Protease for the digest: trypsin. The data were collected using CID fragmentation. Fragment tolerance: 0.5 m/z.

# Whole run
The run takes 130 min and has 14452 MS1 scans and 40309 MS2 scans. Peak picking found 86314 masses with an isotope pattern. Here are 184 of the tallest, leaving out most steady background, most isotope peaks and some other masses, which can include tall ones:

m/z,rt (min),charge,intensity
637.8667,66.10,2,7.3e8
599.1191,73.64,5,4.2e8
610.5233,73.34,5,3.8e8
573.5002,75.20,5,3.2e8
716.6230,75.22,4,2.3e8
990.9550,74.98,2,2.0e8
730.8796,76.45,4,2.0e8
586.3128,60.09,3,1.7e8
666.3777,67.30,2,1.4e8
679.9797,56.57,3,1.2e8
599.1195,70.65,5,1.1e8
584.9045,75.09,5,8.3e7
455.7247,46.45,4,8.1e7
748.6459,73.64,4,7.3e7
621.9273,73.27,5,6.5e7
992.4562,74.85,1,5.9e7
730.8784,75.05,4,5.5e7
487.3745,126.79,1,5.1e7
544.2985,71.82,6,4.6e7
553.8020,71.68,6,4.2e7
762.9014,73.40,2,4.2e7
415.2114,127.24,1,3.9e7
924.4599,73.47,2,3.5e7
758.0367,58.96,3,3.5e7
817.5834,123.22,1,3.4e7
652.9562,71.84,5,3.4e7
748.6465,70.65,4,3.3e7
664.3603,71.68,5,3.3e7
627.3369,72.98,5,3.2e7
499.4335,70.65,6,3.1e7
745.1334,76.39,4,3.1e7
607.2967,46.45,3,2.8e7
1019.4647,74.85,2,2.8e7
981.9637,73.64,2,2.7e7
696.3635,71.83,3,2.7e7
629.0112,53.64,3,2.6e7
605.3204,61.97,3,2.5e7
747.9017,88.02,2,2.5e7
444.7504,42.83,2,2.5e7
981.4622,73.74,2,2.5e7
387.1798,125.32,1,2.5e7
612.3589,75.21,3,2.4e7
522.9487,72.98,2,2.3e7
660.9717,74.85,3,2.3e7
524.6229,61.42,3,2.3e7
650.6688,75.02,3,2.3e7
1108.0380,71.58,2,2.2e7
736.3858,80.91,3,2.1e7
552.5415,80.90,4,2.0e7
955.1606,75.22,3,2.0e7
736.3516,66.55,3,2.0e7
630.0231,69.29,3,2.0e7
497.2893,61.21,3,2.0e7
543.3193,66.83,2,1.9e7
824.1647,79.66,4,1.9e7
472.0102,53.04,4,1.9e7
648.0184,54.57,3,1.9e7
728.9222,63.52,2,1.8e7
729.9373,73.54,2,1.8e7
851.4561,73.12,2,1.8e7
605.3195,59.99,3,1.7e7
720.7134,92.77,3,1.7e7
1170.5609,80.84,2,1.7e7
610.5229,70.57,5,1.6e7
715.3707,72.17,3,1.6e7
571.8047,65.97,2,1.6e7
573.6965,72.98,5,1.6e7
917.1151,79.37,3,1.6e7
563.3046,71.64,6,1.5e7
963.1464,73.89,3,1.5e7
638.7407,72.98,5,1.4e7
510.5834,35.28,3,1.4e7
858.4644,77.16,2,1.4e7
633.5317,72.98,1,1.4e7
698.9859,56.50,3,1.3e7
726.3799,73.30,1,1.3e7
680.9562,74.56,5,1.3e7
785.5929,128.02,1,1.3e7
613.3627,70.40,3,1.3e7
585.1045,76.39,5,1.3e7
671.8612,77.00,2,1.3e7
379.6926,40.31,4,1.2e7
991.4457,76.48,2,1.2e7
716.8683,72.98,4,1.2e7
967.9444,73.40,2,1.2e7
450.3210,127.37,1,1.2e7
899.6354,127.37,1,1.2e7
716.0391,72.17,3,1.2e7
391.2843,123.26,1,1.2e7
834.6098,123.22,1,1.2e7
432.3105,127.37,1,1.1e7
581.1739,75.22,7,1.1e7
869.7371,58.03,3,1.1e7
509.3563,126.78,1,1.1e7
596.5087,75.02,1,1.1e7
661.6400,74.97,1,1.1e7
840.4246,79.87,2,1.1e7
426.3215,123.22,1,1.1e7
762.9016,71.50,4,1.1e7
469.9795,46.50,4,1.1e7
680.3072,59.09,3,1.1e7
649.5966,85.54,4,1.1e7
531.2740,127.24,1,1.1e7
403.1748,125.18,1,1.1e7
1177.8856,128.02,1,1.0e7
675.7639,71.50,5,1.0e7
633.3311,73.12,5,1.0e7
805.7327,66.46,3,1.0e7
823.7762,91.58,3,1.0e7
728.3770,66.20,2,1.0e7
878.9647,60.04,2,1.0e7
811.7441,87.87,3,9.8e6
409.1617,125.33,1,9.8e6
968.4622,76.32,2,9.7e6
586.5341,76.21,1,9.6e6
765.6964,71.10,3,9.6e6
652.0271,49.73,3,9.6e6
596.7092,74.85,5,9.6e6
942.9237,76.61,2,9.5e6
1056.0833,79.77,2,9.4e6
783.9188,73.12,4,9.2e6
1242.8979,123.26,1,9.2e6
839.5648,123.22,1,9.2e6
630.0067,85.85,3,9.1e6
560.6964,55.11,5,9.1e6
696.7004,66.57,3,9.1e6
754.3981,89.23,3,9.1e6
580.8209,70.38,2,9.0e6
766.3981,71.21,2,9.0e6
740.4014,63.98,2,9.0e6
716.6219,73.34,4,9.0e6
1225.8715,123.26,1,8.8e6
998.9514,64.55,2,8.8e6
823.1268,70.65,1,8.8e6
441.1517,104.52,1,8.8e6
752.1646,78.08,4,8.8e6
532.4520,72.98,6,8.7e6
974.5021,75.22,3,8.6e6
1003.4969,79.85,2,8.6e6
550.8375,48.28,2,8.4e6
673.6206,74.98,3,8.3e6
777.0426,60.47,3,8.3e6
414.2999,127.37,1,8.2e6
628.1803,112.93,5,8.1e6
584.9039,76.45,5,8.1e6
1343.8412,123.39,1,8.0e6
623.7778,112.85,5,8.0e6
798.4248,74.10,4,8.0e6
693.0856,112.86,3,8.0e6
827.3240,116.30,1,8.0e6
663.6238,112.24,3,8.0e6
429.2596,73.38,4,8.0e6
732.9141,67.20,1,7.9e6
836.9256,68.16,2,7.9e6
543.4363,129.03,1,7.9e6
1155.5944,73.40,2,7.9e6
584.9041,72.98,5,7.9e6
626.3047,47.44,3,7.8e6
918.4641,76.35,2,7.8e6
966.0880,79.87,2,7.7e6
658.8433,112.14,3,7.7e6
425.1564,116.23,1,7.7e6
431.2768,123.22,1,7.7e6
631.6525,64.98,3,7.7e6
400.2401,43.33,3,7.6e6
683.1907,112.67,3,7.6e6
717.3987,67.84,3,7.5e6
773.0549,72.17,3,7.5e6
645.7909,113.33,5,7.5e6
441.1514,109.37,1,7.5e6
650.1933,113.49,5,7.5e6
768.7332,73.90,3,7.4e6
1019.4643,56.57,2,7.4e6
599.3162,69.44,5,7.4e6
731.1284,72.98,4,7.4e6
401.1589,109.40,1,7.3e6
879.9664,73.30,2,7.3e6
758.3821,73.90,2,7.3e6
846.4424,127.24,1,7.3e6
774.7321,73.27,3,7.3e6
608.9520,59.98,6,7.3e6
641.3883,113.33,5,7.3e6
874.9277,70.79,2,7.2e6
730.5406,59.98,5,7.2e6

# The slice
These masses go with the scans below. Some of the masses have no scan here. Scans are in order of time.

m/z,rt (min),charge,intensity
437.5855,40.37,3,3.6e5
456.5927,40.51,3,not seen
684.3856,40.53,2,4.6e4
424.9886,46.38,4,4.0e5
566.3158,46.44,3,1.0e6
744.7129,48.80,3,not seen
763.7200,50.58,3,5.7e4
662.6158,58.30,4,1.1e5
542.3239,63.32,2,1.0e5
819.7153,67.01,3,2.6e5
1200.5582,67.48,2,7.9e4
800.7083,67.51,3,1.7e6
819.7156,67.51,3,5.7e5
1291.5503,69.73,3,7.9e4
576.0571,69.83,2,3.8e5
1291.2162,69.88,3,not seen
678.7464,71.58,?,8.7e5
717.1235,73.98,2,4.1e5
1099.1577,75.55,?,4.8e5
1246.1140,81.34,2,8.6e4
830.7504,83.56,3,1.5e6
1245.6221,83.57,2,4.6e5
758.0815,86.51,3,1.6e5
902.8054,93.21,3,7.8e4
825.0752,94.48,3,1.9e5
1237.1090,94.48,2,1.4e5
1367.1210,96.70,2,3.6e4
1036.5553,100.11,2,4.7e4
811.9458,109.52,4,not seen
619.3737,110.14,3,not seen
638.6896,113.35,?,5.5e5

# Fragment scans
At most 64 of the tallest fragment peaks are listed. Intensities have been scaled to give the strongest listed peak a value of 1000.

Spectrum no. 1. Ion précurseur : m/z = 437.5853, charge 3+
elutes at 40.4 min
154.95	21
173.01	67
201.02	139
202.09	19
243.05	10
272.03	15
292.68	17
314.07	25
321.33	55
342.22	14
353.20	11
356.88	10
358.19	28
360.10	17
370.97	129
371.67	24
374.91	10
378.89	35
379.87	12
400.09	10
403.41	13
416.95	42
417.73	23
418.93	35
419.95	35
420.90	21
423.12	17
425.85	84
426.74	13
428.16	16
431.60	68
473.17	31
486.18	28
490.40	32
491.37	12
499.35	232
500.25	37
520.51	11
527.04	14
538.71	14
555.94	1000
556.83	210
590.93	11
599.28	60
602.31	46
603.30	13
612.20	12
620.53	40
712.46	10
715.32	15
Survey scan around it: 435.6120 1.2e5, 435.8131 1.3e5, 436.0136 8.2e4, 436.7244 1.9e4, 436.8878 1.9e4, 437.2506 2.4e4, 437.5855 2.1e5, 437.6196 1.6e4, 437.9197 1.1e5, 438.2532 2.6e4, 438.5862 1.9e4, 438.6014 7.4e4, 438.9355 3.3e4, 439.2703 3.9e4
Labelled peaks:
* 321.33 = y(5)++
* 378.89 = y(6)++
* 499.35 = y(8)++
* 555.94 = y(9)++
* 370.97 = y(9)+++
* 620.53 = y(10)++
* 201.02 = b(2)
* 314.07 = b(3)
* 173.01 = a(2)
Plausible peptides:
1) AELQLDLQKPR, 0.99

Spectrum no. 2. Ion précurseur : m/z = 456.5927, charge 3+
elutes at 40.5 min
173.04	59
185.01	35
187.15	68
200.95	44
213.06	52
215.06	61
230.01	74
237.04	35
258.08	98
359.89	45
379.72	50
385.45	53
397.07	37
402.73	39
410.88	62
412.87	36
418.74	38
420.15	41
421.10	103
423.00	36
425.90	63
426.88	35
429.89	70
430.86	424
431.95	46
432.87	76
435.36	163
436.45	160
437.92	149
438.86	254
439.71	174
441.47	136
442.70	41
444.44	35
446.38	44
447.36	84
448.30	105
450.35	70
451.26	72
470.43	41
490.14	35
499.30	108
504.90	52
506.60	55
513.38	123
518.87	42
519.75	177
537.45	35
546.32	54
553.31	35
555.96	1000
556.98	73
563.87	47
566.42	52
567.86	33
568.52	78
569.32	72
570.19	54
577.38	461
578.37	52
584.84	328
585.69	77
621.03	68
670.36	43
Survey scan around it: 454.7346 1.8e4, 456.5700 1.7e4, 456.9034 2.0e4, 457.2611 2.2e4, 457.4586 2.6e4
Labelled peaks: no ion series assigned
Plausible peptides: none found

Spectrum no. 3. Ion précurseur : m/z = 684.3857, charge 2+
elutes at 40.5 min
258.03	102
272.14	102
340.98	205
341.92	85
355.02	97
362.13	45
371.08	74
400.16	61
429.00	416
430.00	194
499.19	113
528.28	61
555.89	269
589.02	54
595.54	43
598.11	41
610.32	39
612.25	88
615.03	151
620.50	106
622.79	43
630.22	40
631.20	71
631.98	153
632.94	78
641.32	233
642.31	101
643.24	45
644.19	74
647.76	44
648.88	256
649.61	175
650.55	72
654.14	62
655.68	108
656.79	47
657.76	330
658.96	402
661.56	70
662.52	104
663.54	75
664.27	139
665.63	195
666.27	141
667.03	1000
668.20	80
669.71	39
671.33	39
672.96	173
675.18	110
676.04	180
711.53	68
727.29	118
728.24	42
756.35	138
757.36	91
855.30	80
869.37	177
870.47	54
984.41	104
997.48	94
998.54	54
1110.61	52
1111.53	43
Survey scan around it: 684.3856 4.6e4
Labelled peaks:
* 272.14 = y(2)
* 400.16 = y(3)
* 528.28 = y(4)
* 641.32 = y(5)
* 756.35 = y(6)
* 869.37 = y(7)
* 997.48 = y(8)
* 1110.61 = y(9)
* 555.89 = y(9)++
* 620.50 = y(10)++
* 258.03 = b(2)
* 371.08 = b(3)
* 499.19 = b(4)
* 612.25 = b(5)
* 727.29 = b(6)
* 675.18 = p-H2O++
* 642.31 = y(5) 13C
* 728.24 = b(6) 13C
* 870.47 = y(7) 13C
* 998.54 = y(8) 13C
* 1111.53 = y(9) 13C
Plausible peptides:
1) [Carbamidomethyl]-AELQLDLQKPR, 0.45
2) AE[Carbamidomethyl]LQLDLQKPR, 0.25
3) anything else, 0.30
Too few site-determining ions to place the modification firmly.

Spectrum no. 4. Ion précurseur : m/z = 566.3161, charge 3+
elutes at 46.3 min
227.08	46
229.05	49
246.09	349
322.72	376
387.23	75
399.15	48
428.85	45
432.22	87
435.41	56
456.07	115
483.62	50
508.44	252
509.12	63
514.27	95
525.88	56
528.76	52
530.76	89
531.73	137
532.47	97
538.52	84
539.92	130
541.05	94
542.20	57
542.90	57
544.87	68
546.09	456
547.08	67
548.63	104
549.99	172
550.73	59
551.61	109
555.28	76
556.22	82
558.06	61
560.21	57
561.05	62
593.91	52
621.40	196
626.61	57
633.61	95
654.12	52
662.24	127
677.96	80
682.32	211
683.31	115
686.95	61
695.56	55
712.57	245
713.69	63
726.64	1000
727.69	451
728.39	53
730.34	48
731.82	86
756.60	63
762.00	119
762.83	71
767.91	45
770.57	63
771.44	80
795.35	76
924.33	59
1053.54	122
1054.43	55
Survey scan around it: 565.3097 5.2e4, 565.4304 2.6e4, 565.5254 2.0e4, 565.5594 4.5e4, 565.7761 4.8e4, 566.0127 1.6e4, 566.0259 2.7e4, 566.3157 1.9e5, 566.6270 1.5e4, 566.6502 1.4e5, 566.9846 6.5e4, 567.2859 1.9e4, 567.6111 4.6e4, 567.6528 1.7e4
Labelled peaks:
* 246.09 = y(2)
* 322.72 = y(5)++
* 387.23 = y(6)++
* 621.40 = y(10)++
* 677.96 = y(11)++
* 682.32 = b(6)
* 795.35 = b(7)
* 1053.54 = b(9)
* 662.24 = b(11)++
* 726.64 = b(12)++
* 762.00 = b(13)++
* 514.27 = y(4)-NH3
* 227.08 = b(2)-NH3
* 508.44 = y(8)++ or b(13)+++
* 683.31 = b(6) 13C
* 1054.43 = b(9) 13C
Plausible peptides:
1) SRVLPELEEIREAR, 0.99

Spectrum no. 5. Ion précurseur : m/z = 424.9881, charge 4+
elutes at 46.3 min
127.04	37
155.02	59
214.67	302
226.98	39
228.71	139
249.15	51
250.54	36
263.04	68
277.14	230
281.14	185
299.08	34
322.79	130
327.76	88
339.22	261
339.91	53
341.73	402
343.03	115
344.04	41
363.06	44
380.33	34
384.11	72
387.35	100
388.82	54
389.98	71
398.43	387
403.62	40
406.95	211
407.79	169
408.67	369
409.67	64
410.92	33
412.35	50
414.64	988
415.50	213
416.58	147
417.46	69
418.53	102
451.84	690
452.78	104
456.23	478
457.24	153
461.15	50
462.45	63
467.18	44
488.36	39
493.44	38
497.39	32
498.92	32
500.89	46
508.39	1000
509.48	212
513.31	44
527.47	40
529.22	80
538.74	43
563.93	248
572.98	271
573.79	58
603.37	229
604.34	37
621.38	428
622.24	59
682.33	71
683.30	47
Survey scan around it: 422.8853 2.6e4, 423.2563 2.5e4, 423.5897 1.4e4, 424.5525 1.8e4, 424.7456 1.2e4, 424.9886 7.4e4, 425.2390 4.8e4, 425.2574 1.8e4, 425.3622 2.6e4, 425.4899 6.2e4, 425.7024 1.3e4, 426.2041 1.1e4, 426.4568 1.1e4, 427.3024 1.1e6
Same neutral mass as scan 4, in a different charge state and at about the same time. Shared peaks include that scan's b(6), y(5)++, y(6)++ and y(10)++.
Labelled peaks:
* 322.79 = y(5)++
* 387.35 = y(6)++
* 451.84 = y(7)++
* 508.39 = y(8)++
* 339.22 = y(8)+++
* 572.98 = y(9)++
* 621.38 = y(10)++
* 414.64 = y(10)+++
* 343.03 = b(3)
* 456.23 = b(4)
* 228.71 = b(4)++
* 277.14 = b(5)++
* 682.33 = b(6)
* 341.73 = b(6)++
* 398.43 = b(7)++
* 513.31 = y(4)-H2O
* 563.93 = y(9)-H2O++
* 457.24 = b(4) 13C
Plausible peptides:
1) SRVLPELEEIREAR, 0.99

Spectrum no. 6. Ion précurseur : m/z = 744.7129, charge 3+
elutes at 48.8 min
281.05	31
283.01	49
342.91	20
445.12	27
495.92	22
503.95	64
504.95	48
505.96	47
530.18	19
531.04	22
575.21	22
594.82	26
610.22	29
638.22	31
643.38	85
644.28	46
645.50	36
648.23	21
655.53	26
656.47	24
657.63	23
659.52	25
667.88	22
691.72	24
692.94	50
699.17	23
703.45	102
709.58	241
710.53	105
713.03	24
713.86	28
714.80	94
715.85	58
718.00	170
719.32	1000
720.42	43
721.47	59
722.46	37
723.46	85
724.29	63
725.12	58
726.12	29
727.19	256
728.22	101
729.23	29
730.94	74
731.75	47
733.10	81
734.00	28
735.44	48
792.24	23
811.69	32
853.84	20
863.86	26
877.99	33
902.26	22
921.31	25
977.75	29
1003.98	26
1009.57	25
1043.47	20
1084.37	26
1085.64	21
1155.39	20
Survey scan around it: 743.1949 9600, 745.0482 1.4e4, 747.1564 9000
Labelled peaks:
* 792.24 = y(6)
* 921.31 = y(7)
* 1084.37 = y(8)
* 1155.39 = y(9)
Plausible peptides:
1) ILLRNPGNQAAYEHFETMK, 0.90

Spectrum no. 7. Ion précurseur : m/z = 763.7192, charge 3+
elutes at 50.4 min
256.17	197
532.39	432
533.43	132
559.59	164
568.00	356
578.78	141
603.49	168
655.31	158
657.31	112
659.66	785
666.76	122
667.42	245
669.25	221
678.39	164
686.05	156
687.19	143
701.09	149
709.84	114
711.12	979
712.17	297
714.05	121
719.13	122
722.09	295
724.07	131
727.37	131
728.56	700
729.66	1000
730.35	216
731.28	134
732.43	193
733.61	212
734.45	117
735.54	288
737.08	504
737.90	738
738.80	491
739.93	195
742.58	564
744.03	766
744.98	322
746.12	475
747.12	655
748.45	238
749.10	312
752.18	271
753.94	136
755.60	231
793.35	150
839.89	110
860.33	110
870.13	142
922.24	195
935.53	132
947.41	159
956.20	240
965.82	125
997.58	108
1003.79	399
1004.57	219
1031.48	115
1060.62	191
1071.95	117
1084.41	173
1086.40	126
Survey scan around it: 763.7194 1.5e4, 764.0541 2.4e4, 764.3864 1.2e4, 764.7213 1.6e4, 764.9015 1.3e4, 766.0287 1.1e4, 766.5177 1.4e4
Labelled peaks:
* 655.31 = y(5)
* 1084.41 = y(8)
* 1003.79 = y(17)++
* 667.42 = b(5)
* 935.53 = b(8)
* 532.39 = b(9)++
* 568.00 = b(10)++
* 603.49 = b(11)++
* 956.20 = b(16)++
* 1071.95 = b(18)++
* 256.17 = a(2)
Plausible peptides:
1) [Carbamidomethyl]-ILLRNPGNQAAYEHFETMK, 0.70
2) anything else, 0.30

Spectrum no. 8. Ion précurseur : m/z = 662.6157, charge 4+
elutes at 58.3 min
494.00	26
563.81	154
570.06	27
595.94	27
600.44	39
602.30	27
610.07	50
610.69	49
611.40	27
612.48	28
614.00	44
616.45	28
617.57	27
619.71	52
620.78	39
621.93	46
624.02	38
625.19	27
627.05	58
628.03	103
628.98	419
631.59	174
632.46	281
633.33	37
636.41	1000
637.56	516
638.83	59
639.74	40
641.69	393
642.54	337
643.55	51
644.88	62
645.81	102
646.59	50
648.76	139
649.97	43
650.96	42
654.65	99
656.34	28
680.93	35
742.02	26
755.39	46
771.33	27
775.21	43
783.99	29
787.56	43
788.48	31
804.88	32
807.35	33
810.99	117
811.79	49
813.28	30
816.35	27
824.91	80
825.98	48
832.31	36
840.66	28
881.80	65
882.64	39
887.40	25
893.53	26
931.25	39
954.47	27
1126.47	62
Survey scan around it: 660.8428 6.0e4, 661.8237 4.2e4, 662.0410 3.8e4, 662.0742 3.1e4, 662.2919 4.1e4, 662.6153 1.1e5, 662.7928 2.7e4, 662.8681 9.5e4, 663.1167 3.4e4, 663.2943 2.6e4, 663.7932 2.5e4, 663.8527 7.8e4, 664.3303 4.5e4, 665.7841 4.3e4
Labelled peaks:
* 787.56 = y(7)
* 755.39 = b(7)
* 810.99 = b(22)+++
* 563.81 = y(15)-H2O+++
Plausible peptides:
1) RIVITGDADIDHDQVLVQAIKEAK, 0.90

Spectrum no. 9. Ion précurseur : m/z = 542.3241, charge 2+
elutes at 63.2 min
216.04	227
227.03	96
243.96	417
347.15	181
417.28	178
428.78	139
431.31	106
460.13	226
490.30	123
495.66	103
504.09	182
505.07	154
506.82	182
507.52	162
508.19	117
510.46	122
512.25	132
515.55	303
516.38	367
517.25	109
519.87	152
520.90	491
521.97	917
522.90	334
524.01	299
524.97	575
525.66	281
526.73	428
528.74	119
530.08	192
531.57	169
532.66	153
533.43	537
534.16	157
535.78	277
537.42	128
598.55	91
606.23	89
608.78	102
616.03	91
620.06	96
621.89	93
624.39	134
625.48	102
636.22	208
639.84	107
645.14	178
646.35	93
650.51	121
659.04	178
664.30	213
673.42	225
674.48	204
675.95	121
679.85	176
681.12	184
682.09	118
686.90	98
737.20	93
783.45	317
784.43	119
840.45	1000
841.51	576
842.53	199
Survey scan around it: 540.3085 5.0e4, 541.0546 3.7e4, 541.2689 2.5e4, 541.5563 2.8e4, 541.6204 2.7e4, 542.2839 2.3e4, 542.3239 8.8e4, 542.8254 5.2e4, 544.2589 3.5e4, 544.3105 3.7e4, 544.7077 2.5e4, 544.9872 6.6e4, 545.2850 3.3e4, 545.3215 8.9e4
Labelled peaks:
* 347.15 = y(3)
* 460.13 = y(4)
* 783.45 = y(7)
* 624.39 = b(6)
* 606.23 = b(6)-H2O
* 533.43 = p-H2O++
* 784.43 = y(7) 13C
Plausible peptides:
1) NADPILISLK, 0.15
2) [Carbamidomethyl]-DAGPLLISLK, 0.10
3) D[Carbamidomethyl]AGPLLISLK, 0.05
4) anything else, 0.70

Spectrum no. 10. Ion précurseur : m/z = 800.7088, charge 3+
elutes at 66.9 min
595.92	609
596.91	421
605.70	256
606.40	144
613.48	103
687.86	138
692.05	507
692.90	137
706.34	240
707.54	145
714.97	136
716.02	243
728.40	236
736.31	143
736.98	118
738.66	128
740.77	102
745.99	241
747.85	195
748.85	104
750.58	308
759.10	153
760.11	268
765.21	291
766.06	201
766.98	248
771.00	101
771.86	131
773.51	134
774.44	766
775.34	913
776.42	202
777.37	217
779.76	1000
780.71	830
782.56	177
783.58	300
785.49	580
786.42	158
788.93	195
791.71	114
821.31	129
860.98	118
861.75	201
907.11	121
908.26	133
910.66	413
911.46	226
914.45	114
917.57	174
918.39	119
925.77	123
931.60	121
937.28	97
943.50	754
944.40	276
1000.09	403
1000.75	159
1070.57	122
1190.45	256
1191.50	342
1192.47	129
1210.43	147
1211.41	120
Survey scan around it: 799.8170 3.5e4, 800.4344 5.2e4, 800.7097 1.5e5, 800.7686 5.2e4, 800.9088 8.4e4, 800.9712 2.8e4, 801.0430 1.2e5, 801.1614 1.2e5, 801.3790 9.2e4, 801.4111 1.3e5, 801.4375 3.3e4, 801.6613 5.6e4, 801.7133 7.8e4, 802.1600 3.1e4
Labelled peaks:
* 1190.45 = y(11)
* 595.92 = y(11)++
* 1210.43 = b(11)
* 605.70 = b(11)++
* 1070.57 = b(19)++
* 1211.41 = b(11) 13C
Plausible peptides:
1) SQHVQVEEGSEPDAFWEALGGK, 0.90

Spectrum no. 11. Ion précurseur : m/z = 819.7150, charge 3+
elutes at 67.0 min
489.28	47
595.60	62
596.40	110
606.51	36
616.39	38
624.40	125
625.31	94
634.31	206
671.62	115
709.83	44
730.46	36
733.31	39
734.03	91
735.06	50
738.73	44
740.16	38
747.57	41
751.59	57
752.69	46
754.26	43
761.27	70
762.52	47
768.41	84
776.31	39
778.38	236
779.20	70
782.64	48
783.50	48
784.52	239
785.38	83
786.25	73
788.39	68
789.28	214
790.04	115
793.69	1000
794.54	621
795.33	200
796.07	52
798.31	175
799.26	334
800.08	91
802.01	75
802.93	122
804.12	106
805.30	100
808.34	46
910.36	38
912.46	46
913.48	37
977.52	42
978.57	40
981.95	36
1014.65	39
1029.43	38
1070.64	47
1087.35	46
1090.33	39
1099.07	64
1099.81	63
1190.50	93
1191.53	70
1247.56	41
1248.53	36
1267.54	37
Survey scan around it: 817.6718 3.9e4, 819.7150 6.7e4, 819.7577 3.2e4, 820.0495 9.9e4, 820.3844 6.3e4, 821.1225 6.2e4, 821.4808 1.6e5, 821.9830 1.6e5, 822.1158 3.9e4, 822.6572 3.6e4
Labelled peaks: no ion series assigned
Plausible peptides: no peptide assigned

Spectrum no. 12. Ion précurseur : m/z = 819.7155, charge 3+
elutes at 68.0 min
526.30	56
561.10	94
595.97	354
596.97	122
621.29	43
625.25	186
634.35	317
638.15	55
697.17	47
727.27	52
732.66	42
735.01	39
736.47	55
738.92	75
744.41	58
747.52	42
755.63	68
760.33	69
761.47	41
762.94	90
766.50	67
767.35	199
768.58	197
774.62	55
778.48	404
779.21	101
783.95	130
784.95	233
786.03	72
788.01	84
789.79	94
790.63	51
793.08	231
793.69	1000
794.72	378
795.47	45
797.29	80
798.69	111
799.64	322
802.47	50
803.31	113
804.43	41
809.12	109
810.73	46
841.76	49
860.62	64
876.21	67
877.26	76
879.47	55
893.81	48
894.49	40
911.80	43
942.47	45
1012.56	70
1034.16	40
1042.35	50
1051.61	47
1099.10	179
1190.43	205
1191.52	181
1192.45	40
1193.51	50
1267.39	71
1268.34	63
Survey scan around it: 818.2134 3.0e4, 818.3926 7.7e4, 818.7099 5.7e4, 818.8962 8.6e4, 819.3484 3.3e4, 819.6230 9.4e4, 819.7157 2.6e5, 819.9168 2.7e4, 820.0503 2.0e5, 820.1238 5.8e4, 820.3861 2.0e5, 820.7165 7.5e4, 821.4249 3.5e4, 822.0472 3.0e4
Labelled peaks:
* 760.33 = y(7)
* 1190.43 = y(11)
* 595.97 = y(11)++
* 797.29 = y(15)++
* 736.47 = b(6)
* 1051.61 = b(9)
* 634.35 = b(11)++
* 942.47 = b(16)++
* 1099.10 = b(19)++
* 788.01 = y(15)-H2O++
* 625.25 = b(11)-H2O++
* 761.47 = y(7) 13C
* 1191.52 = y(11) 13C
Plausible peptides:
1) [Carbamidomethyl]-SQHVQVEEGSEPDAFWEALGGK, 0.20
2) SQH[Carbamidomethyl]VQVEEGSEPDAFWEALGGK, 0.15
3) anything else, 0.65
Too few site-determining ions to place the modification firmly.

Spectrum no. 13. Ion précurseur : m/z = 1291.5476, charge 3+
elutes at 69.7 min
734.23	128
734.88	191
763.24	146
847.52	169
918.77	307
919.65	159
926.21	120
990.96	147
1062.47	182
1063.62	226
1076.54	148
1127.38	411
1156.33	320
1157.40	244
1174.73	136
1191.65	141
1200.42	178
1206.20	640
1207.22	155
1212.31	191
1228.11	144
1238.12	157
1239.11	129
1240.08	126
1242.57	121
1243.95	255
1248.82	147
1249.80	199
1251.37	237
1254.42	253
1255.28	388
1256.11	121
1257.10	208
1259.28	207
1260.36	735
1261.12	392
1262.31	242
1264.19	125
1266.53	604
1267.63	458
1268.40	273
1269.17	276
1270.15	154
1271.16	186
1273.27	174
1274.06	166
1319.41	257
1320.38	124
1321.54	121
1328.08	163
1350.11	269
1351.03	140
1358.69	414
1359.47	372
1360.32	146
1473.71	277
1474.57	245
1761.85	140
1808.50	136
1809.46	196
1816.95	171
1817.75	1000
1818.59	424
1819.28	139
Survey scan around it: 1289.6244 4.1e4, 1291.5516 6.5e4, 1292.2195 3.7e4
Labelled peaks:
* 926.21 = y(8)
* 1156.33 = y(10)
* 1319.41 = y(11)
* 918.77 = b(19)++
* 990.96 = b(21)++
* 1076.54 = b(24)++
* 1127.38 = b(25)++
* 1358.69 = b(30)++
* 1473.71 = b(32)++
* 1817.75 = b(38)++
* 1808.50 = b(38)-H2O++
* 1157.40 = y(10) 13C
* 1320.38 = y(11) 13C
Plausible peptides:
1) GFGSFRFPSGNQGGAGPSQGSGGGTGGSVYTEDNDDDLYG via the M+1 peak, 0.35
2) GFGSFRFPSGNQ[Deamidated]GGAGPSQGSGGGTGGSVYTEDNDDDLYG, 0.15
3) GFGSFRFPSGNQGGAGPSQGSGGGTGGSVYTEDN[Deamidated]DDDLYG, 0.10
4) GFGSFRFPSGN[Deamidated]QGGAGPSQGSGGGTGGSVYTEDNDDDLYG, 0.10
5) anything else, 0.30

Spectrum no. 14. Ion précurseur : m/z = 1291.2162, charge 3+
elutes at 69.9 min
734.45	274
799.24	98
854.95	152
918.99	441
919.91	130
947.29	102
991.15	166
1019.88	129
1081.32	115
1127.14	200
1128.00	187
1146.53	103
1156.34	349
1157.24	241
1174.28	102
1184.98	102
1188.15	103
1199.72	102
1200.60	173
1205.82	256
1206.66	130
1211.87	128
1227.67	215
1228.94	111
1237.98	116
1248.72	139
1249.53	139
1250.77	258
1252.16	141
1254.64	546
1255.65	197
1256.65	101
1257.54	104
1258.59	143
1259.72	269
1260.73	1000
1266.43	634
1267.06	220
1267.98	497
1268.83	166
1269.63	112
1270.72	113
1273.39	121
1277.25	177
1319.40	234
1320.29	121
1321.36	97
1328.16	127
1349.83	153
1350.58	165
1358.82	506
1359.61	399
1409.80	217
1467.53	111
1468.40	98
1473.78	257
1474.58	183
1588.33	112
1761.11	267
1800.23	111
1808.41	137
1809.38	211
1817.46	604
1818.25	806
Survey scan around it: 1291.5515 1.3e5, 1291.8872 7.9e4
Labelled peaks:
* 1156.34 = y(10)
* 1319.40 = y(11)
* 799.24 = b(7)
* 1467.53 = b(15)
* 734.45 = b(15)++
* 854.95 = b(18)++
* 918.99 = b(19)++
* 947.29 = b(20)++
* 991.15 = b(21)++
* 1019.88 = b(22)++
* 1127.14 = b(25)++
* 1227.67 = b(28)++
* 1277.25 = b(29)++
* 1358.82 = b(30)++
* 1473.78 = b(32)++
* 1588.33 = b(34)++
* 1761.11 = b(37)++
* 1817.46 = b(38)++
* 1146.53 = b(26)-H2O++
* 1267.98 = b(29)-H2O++
* 1349.83 = b(30)-H2O++
* 1808.41 = b(38)-H2O++
* 1254.64 = a(12)
* 1157.24 = y(10) 13C
* 1320.29 = y(11) 13C
* 1468.40 = b(15) 13C
Plausible peptides:
1) GFGSFRFPSGNQGGAGPSQGSGGGTGGSVYTEDNDDDLYG, 0.90

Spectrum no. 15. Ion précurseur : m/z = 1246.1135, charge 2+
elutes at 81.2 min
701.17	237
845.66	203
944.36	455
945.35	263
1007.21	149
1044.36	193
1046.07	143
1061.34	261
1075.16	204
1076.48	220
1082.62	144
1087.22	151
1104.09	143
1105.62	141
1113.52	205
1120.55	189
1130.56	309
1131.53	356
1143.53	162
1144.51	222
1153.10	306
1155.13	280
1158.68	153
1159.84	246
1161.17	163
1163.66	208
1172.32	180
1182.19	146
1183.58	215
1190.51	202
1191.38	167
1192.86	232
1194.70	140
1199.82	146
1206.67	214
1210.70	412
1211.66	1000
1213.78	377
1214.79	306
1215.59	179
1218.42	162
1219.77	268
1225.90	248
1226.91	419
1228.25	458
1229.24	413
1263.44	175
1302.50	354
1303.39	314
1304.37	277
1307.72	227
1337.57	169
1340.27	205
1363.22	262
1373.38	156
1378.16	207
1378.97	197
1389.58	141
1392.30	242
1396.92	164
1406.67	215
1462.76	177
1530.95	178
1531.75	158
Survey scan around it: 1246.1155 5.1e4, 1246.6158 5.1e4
Labelled peaks:
* 944.36 = y(9)
* 1130.56 = y(11)
* 1302.50 = y(13)
* 1182.19 = y(22)++
* 1076.48 = b(9)
* 1172.32 = b(10)-NH3
* 701.17 = y(6) or b(6)-NH3
* 945.35 = y(9) 13C
* 1303.39 = y(13) 13C
Plausible peptides:
1) QEAFLENEDLGN[Deamidated]SVGSVEALLQK, 0.20
2) QEAFLENEDLGNSVGSVEALLQ[Deamidated]K, 0.20
3) anything else, 0.60
Too few site-determining ions to place the modification firmly.

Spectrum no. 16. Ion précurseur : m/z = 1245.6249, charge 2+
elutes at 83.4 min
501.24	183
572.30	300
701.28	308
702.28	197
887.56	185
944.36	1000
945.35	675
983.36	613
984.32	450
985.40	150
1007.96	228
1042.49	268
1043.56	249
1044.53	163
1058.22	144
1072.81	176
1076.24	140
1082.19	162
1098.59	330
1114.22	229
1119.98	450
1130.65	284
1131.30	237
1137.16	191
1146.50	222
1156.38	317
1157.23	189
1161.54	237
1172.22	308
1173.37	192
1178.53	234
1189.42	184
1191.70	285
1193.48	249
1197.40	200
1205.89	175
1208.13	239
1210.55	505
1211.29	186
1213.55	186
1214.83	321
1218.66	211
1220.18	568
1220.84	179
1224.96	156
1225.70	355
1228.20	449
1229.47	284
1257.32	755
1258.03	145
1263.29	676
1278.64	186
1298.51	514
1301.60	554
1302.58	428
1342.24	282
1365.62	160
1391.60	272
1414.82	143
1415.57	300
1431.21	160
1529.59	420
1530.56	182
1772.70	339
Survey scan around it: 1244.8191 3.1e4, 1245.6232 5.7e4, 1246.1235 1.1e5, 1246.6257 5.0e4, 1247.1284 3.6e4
Labelled peaks:
* 501.24 = y(4)
* 572.30 = y(5)
* 701.28 = y(6)
* 887.56 = y(8)
* 944.36 = y(9)
* 1130.65 = y(11)
* 1301.60 = y(13)
* 1414.82 = y(14)
* 1529.59 = y(15)
* 1772.70 = y(17)
* 1007.96 = y(19)++
* 1076.24 = b(9)
* 1189.42 = b(10)
* 1058.22 = b(9)-H2O
* 1229.47 = b(11)-NH3
* 1161.54 = a(10)
* 945.35 = y(9) 13C
* 1302.58 = y(13) 13C
* 1530.56 = y(15) 13C
Plausible peptides:
1) QEAFLENEDLGNSVGSVEALLQK, 0.99

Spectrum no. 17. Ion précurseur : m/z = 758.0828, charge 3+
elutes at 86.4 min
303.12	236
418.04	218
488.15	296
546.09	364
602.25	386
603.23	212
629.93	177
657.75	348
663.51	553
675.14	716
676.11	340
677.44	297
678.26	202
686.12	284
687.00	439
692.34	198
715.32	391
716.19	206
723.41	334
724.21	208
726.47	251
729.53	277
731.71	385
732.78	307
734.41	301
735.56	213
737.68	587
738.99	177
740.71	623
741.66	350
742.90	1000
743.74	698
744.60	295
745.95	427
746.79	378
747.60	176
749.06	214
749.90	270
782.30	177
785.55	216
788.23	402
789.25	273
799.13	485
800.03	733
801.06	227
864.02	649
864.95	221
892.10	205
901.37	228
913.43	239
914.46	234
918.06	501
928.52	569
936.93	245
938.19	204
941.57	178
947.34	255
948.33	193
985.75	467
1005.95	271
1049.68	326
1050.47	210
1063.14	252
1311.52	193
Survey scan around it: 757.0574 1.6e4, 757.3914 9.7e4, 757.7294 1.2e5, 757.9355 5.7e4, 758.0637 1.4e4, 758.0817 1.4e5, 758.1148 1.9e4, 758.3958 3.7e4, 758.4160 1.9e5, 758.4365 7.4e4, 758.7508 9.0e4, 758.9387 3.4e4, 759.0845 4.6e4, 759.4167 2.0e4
Labelled peaks:
* 303.12 = y(2)
* 418.04 = y(3)
* 546.09 = y(4)
* 675.14 = y(5)
* 788.23 = y(6)
* 901.37 = y(7)
* 663.51 = y(11)++
* 947.34 = b(9)
* 629.93 = b(12)++
* 686.12 = b(13)++
* 742.90 = b(14)++
* 799.13 = b(15)++
* 864.02 = b(16)++
* 928.52 = b(17)++
* 985.75 = b(18)++
* 1049.68 = b(19)++
* 941.57 = y(17)-H2O++
* 677.44 = b(13)-H2O++
* 676.11 = y(5) 13C
* 948.33 = b(9) 13C
Plausible peptides:
1) TRDSGLFGIPLTILLEQDQR, 0.90

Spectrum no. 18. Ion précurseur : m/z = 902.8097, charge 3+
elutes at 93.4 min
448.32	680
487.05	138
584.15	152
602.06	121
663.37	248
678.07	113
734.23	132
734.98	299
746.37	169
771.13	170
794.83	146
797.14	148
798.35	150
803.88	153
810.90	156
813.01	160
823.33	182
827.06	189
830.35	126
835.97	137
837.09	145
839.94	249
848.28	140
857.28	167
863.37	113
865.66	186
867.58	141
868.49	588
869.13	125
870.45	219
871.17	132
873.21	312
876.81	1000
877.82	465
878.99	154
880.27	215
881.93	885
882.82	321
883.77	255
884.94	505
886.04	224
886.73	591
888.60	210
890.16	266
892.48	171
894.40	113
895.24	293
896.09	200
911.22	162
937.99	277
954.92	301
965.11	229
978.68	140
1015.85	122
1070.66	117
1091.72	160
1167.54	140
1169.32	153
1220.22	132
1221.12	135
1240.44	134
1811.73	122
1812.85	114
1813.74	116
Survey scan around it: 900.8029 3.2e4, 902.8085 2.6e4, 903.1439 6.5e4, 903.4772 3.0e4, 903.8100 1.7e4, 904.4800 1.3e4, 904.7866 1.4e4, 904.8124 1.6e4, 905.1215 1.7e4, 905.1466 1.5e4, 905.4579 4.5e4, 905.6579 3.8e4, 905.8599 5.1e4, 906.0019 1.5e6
Labelled peaks:
* 487.05 = y(4)
* 602.06 = y(5)
* 798.35 = y(7)
* 895.24 = y(8)
* 448.32 = y(8)++
* 1240.44 = y(11)
* 848.28 = y(14)++
* 1070.66 = y(18)++
* 1167.54 = b(10)
* 734.23 = b(12)++
* 954.92 = b(16)++
* 868.49 = a(8)
* 896.09 = y(8) 13C
Plausible peptides:
1) [Carbamidomethyl]-LVALLDTLDRWIDETPPVDQPSR, 0.30
2) anything else, 0.70

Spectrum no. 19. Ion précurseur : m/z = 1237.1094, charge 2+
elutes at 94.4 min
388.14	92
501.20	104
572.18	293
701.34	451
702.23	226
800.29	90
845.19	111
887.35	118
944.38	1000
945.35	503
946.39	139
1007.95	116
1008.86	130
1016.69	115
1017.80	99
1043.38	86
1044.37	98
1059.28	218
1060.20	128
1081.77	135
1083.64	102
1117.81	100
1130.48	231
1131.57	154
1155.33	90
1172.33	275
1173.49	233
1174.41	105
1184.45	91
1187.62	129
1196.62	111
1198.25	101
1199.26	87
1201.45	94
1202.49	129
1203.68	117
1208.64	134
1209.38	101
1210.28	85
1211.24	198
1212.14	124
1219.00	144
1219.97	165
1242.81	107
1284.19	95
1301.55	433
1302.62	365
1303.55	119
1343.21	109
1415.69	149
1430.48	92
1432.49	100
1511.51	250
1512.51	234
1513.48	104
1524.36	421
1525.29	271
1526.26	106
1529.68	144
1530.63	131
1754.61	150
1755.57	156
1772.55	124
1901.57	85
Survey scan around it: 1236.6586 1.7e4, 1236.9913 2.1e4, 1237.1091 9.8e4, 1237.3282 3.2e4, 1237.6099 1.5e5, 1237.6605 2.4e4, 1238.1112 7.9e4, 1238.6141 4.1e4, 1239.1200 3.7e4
Compared with scan 16, the neutral mass is about 17.03 Da lighter. Recurring here: that scan's y(4), y(6), y(8), y(9), y(11), y(13), y(15) and y(19)++. Moved by the same mass: that scan's b(9) to 1059.28, b(10) to 1172.33.
Labelled peaks:
* 388.14 = y(3)
* 501.20 = y(4)
* 701.34 = y(6)
* 800.29 = y(7)
* 887.35 = y(8)
* 944.38 = y(9)
* 1043.38 = y(10)
* 1130.48 = y(11)
* 1301.55 = y(13)
* 1529.68 = y(15)
* 1007.95 = y(19)++
* 1059.28 = b(9)
* 1172.33 = b(10)
* 1430.48 = b(13)
* 1772.55 = b(17)
* 1901.57 = b(18)
* 1155.33 = b(10)-NH3
* 1511.51 = b(14)-H2O
* 1754.61 = b(17)-H2O
* 1201.45 = a(11)
* 572.18 = b(5) or y(5)
* 702.23 = y(6) 13C
* 945.35 = y(9) 13C
* 1060.20 = b(9) 13C
* 1131.57 = y(11) 13C
* 1173.49 = b(10) 13C
* 1302.62 = y(13) 13C
* 1530.63 = y(15) 13C
* 1755.57 = b(17)-H2O 13C
Plausible peptides:
1) [Gln->pyro-Glu]-QEAFLENEDLGNSVGSVEALLQK, 0.99

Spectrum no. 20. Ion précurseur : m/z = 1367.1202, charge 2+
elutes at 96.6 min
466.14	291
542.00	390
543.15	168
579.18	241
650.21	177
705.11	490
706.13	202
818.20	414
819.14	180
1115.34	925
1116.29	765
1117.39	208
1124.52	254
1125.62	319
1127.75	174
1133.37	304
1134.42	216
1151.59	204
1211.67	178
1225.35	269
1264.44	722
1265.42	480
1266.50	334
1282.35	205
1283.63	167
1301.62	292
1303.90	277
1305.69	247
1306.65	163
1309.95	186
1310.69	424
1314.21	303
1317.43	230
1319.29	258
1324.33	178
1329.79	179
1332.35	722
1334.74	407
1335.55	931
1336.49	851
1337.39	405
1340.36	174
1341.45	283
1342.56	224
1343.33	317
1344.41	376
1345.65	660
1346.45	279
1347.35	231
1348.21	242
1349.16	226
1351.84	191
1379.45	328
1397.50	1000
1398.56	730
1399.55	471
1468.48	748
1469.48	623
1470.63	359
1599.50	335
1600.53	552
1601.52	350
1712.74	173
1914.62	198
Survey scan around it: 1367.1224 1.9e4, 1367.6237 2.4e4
Labelled peaks:
* 466.14 = y(4)
* 579.18 = y(5)
* 650.21 = y(6)
* 1124.52 = y(10)
* 1225.35 = y(11)
* 1282.35 = y(12)
* 1397.50 = y(13)
* 1468.48 = y(14)
* 1599.50 = y(15)
* 1712.74 = y(16)
* 1134.42 = b(10)
* 1398.56 = y(13) 13C
* 1469.48 = y(14) 13C
Plausible peptides:
1) AGW[Oxidation]NAYIDNLMADGTC[Carbamidomethyl]QDAAIVGYK, 0.70
2) AGWNAYIDNLM[Oxidation]ADGTC[Carbamidomethyl]QDAAIVGYK, 0.20
Too few site-determining ions to place the modification firmly.

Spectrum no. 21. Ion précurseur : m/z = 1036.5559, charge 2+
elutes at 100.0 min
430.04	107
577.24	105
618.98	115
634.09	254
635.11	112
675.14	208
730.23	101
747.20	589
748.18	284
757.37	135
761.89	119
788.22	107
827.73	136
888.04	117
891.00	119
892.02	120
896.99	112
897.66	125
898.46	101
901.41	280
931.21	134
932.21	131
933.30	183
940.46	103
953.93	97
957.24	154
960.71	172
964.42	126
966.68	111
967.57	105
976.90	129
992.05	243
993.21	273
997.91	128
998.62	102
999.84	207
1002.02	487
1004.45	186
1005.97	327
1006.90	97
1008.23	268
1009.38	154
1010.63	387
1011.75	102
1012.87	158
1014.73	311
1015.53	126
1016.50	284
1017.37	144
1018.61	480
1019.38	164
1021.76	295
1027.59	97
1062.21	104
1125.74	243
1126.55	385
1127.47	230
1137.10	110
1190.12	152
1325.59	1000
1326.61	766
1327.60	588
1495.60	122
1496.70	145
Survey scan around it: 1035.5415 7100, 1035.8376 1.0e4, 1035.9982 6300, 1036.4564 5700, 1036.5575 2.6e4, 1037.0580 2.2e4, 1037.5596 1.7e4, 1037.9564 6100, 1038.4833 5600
Relative to scan 17, the neutral mass is about 200.13 Da lighter. Recurring here: scan 17's y(5), y(6) and y(7). Moved by the same mass: scan 17's b(9) to 747.20 (b(7) here).
Labelled peaks:
* 675.14 = y(5)
* 788.22 = y(6)
* 901.41 = y(7)
* 1325.59 = y(11)
* 1495.60 = y(13)
* 430.04 = b(4)
* 577.24 = b(5)
* 634.09 = b(6)
* 747.20 = b(7)
* 957.24 = b(9)
* 1027.59 = p-H2O++
* 635.11 = b(6) 13C
* 748.18 = b(7) 13C
* 1326.61 = y(11) 13C
Plausible peptides:
1) [Carbamidomethyl]-DSGLFGIPLTILLEQDQR, 0.65
2) anything else, 0.35

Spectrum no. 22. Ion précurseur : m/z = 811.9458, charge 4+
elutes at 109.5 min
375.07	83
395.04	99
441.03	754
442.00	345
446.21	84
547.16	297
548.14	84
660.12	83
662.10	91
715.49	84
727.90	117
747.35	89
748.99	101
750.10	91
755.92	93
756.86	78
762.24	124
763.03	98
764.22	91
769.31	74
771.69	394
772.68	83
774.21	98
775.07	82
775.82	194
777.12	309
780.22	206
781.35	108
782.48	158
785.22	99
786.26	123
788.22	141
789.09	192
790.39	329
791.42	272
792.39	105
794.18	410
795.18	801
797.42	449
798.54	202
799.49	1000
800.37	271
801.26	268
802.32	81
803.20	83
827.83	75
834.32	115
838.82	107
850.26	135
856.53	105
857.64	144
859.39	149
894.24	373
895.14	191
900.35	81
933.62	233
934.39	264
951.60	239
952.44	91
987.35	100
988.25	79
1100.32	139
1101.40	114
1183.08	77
Labelled peaks:
* 375.07 = y(3)
* 446.21 = y(4)
* 547.16 = y(5)
* 747.35 = y(7)
* 834.32 = y(8)
* 933.62 = y(9)
* 1100.32 = b(18)++
* 771.69 = b(19)+++
* 548.14 = y(5) 13C
Plausible peptides:
1) [Carbamidomethyl]-NLDIERPTYTNLNRLISQIVSSITASLR, 0.55
2) anything else, 0.45

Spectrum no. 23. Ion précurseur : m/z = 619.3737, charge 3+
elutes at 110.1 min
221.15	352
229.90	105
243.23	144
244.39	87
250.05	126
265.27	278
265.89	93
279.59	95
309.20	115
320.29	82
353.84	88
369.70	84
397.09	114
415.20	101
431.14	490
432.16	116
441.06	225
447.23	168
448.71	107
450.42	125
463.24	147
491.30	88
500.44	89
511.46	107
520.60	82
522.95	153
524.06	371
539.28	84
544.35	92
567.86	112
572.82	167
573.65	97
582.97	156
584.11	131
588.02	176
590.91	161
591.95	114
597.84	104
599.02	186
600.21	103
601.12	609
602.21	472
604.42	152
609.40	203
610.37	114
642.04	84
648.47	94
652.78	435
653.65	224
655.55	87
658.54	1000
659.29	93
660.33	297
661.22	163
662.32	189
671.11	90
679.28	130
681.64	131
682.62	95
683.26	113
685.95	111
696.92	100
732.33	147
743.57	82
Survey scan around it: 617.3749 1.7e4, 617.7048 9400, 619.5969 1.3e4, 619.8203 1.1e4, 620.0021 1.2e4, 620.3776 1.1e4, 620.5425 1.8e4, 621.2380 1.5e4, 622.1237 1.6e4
Labelled peaks: no ion series assigned
Plausible peptides: not identified

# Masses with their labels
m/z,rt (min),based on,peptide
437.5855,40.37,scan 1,AELQLDLQKPR
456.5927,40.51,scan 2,unlabelled
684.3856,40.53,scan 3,[Carbamidomethyl]-AELQLDLQKPR (only a guess)
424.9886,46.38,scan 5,SRVLPELEEIREAR
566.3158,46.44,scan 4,SRVLPELEEIREAR
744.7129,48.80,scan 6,ILLRNPGNQAAYEHFETMK
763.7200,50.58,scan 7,[Carbamidomethyl]-ILLRNPGNQAAYEHFETMK (uncertain)
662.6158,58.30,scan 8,RIVITGDADIDHDQVLVQAIKEAK
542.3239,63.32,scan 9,NADPILISLK (only a guess)
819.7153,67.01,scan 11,unlabelled
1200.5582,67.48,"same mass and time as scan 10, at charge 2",SQHVQVEEGSEPDAFWEALGGK
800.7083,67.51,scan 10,SQHVQVEEGSEPDAFWEALGGK
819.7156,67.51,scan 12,[Carbamidomethyl]-SQHVQVEEGSEPDAFWEALGGK (only a guess)
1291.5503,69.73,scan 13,GFGSFRFPSGNQGGAGPSQGSGGGTGGSVYTEDNDDDLYG via the M+1 peak (only a guess)
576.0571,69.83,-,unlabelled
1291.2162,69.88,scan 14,GFGSFRFPSGNQGGAGPSQGSGGGTGGSVYTEDNDDDLYG
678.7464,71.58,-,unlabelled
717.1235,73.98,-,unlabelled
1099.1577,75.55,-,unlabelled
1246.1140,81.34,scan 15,QEAFLENEDLGN[Deamidated]SVGSVEALLQK (only a guess)
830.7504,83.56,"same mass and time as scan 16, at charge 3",QEAFLENEDLGNSVGSVEALLQK
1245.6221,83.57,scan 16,QEAFLENEDLGNSVGSVEALLQK
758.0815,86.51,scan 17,TRDSGLFGIPLTILLEQDQR
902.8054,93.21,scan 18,[Carbamidomethyl]-LVALLDTLDRWIDETPPVDQPSR (only a guess)
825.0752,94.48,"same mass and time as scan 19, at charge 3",[Gln->pyro-Glu]-QEAFLENEDLGNSVGSVEALLQK
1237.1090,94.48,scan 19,[Gln->pyro-Glu]-QEAFLENEDLGNSVGSVEALLQK
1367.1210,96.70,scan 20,AGW[Oxidation]NAYIDNLMADGTC[Carbamidomethyl]QDAAIVGYK (site uncertain)
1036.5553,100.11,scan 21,[Carbamidomethyl]-DSGLFGIPLTILLEQDQR (uncertain)
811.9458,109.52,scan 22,[Carbamidomethyl]-NLDIERPTYTNLNRLISQIVSSITASLR (uncertain)
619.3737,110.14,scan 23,unlabelled
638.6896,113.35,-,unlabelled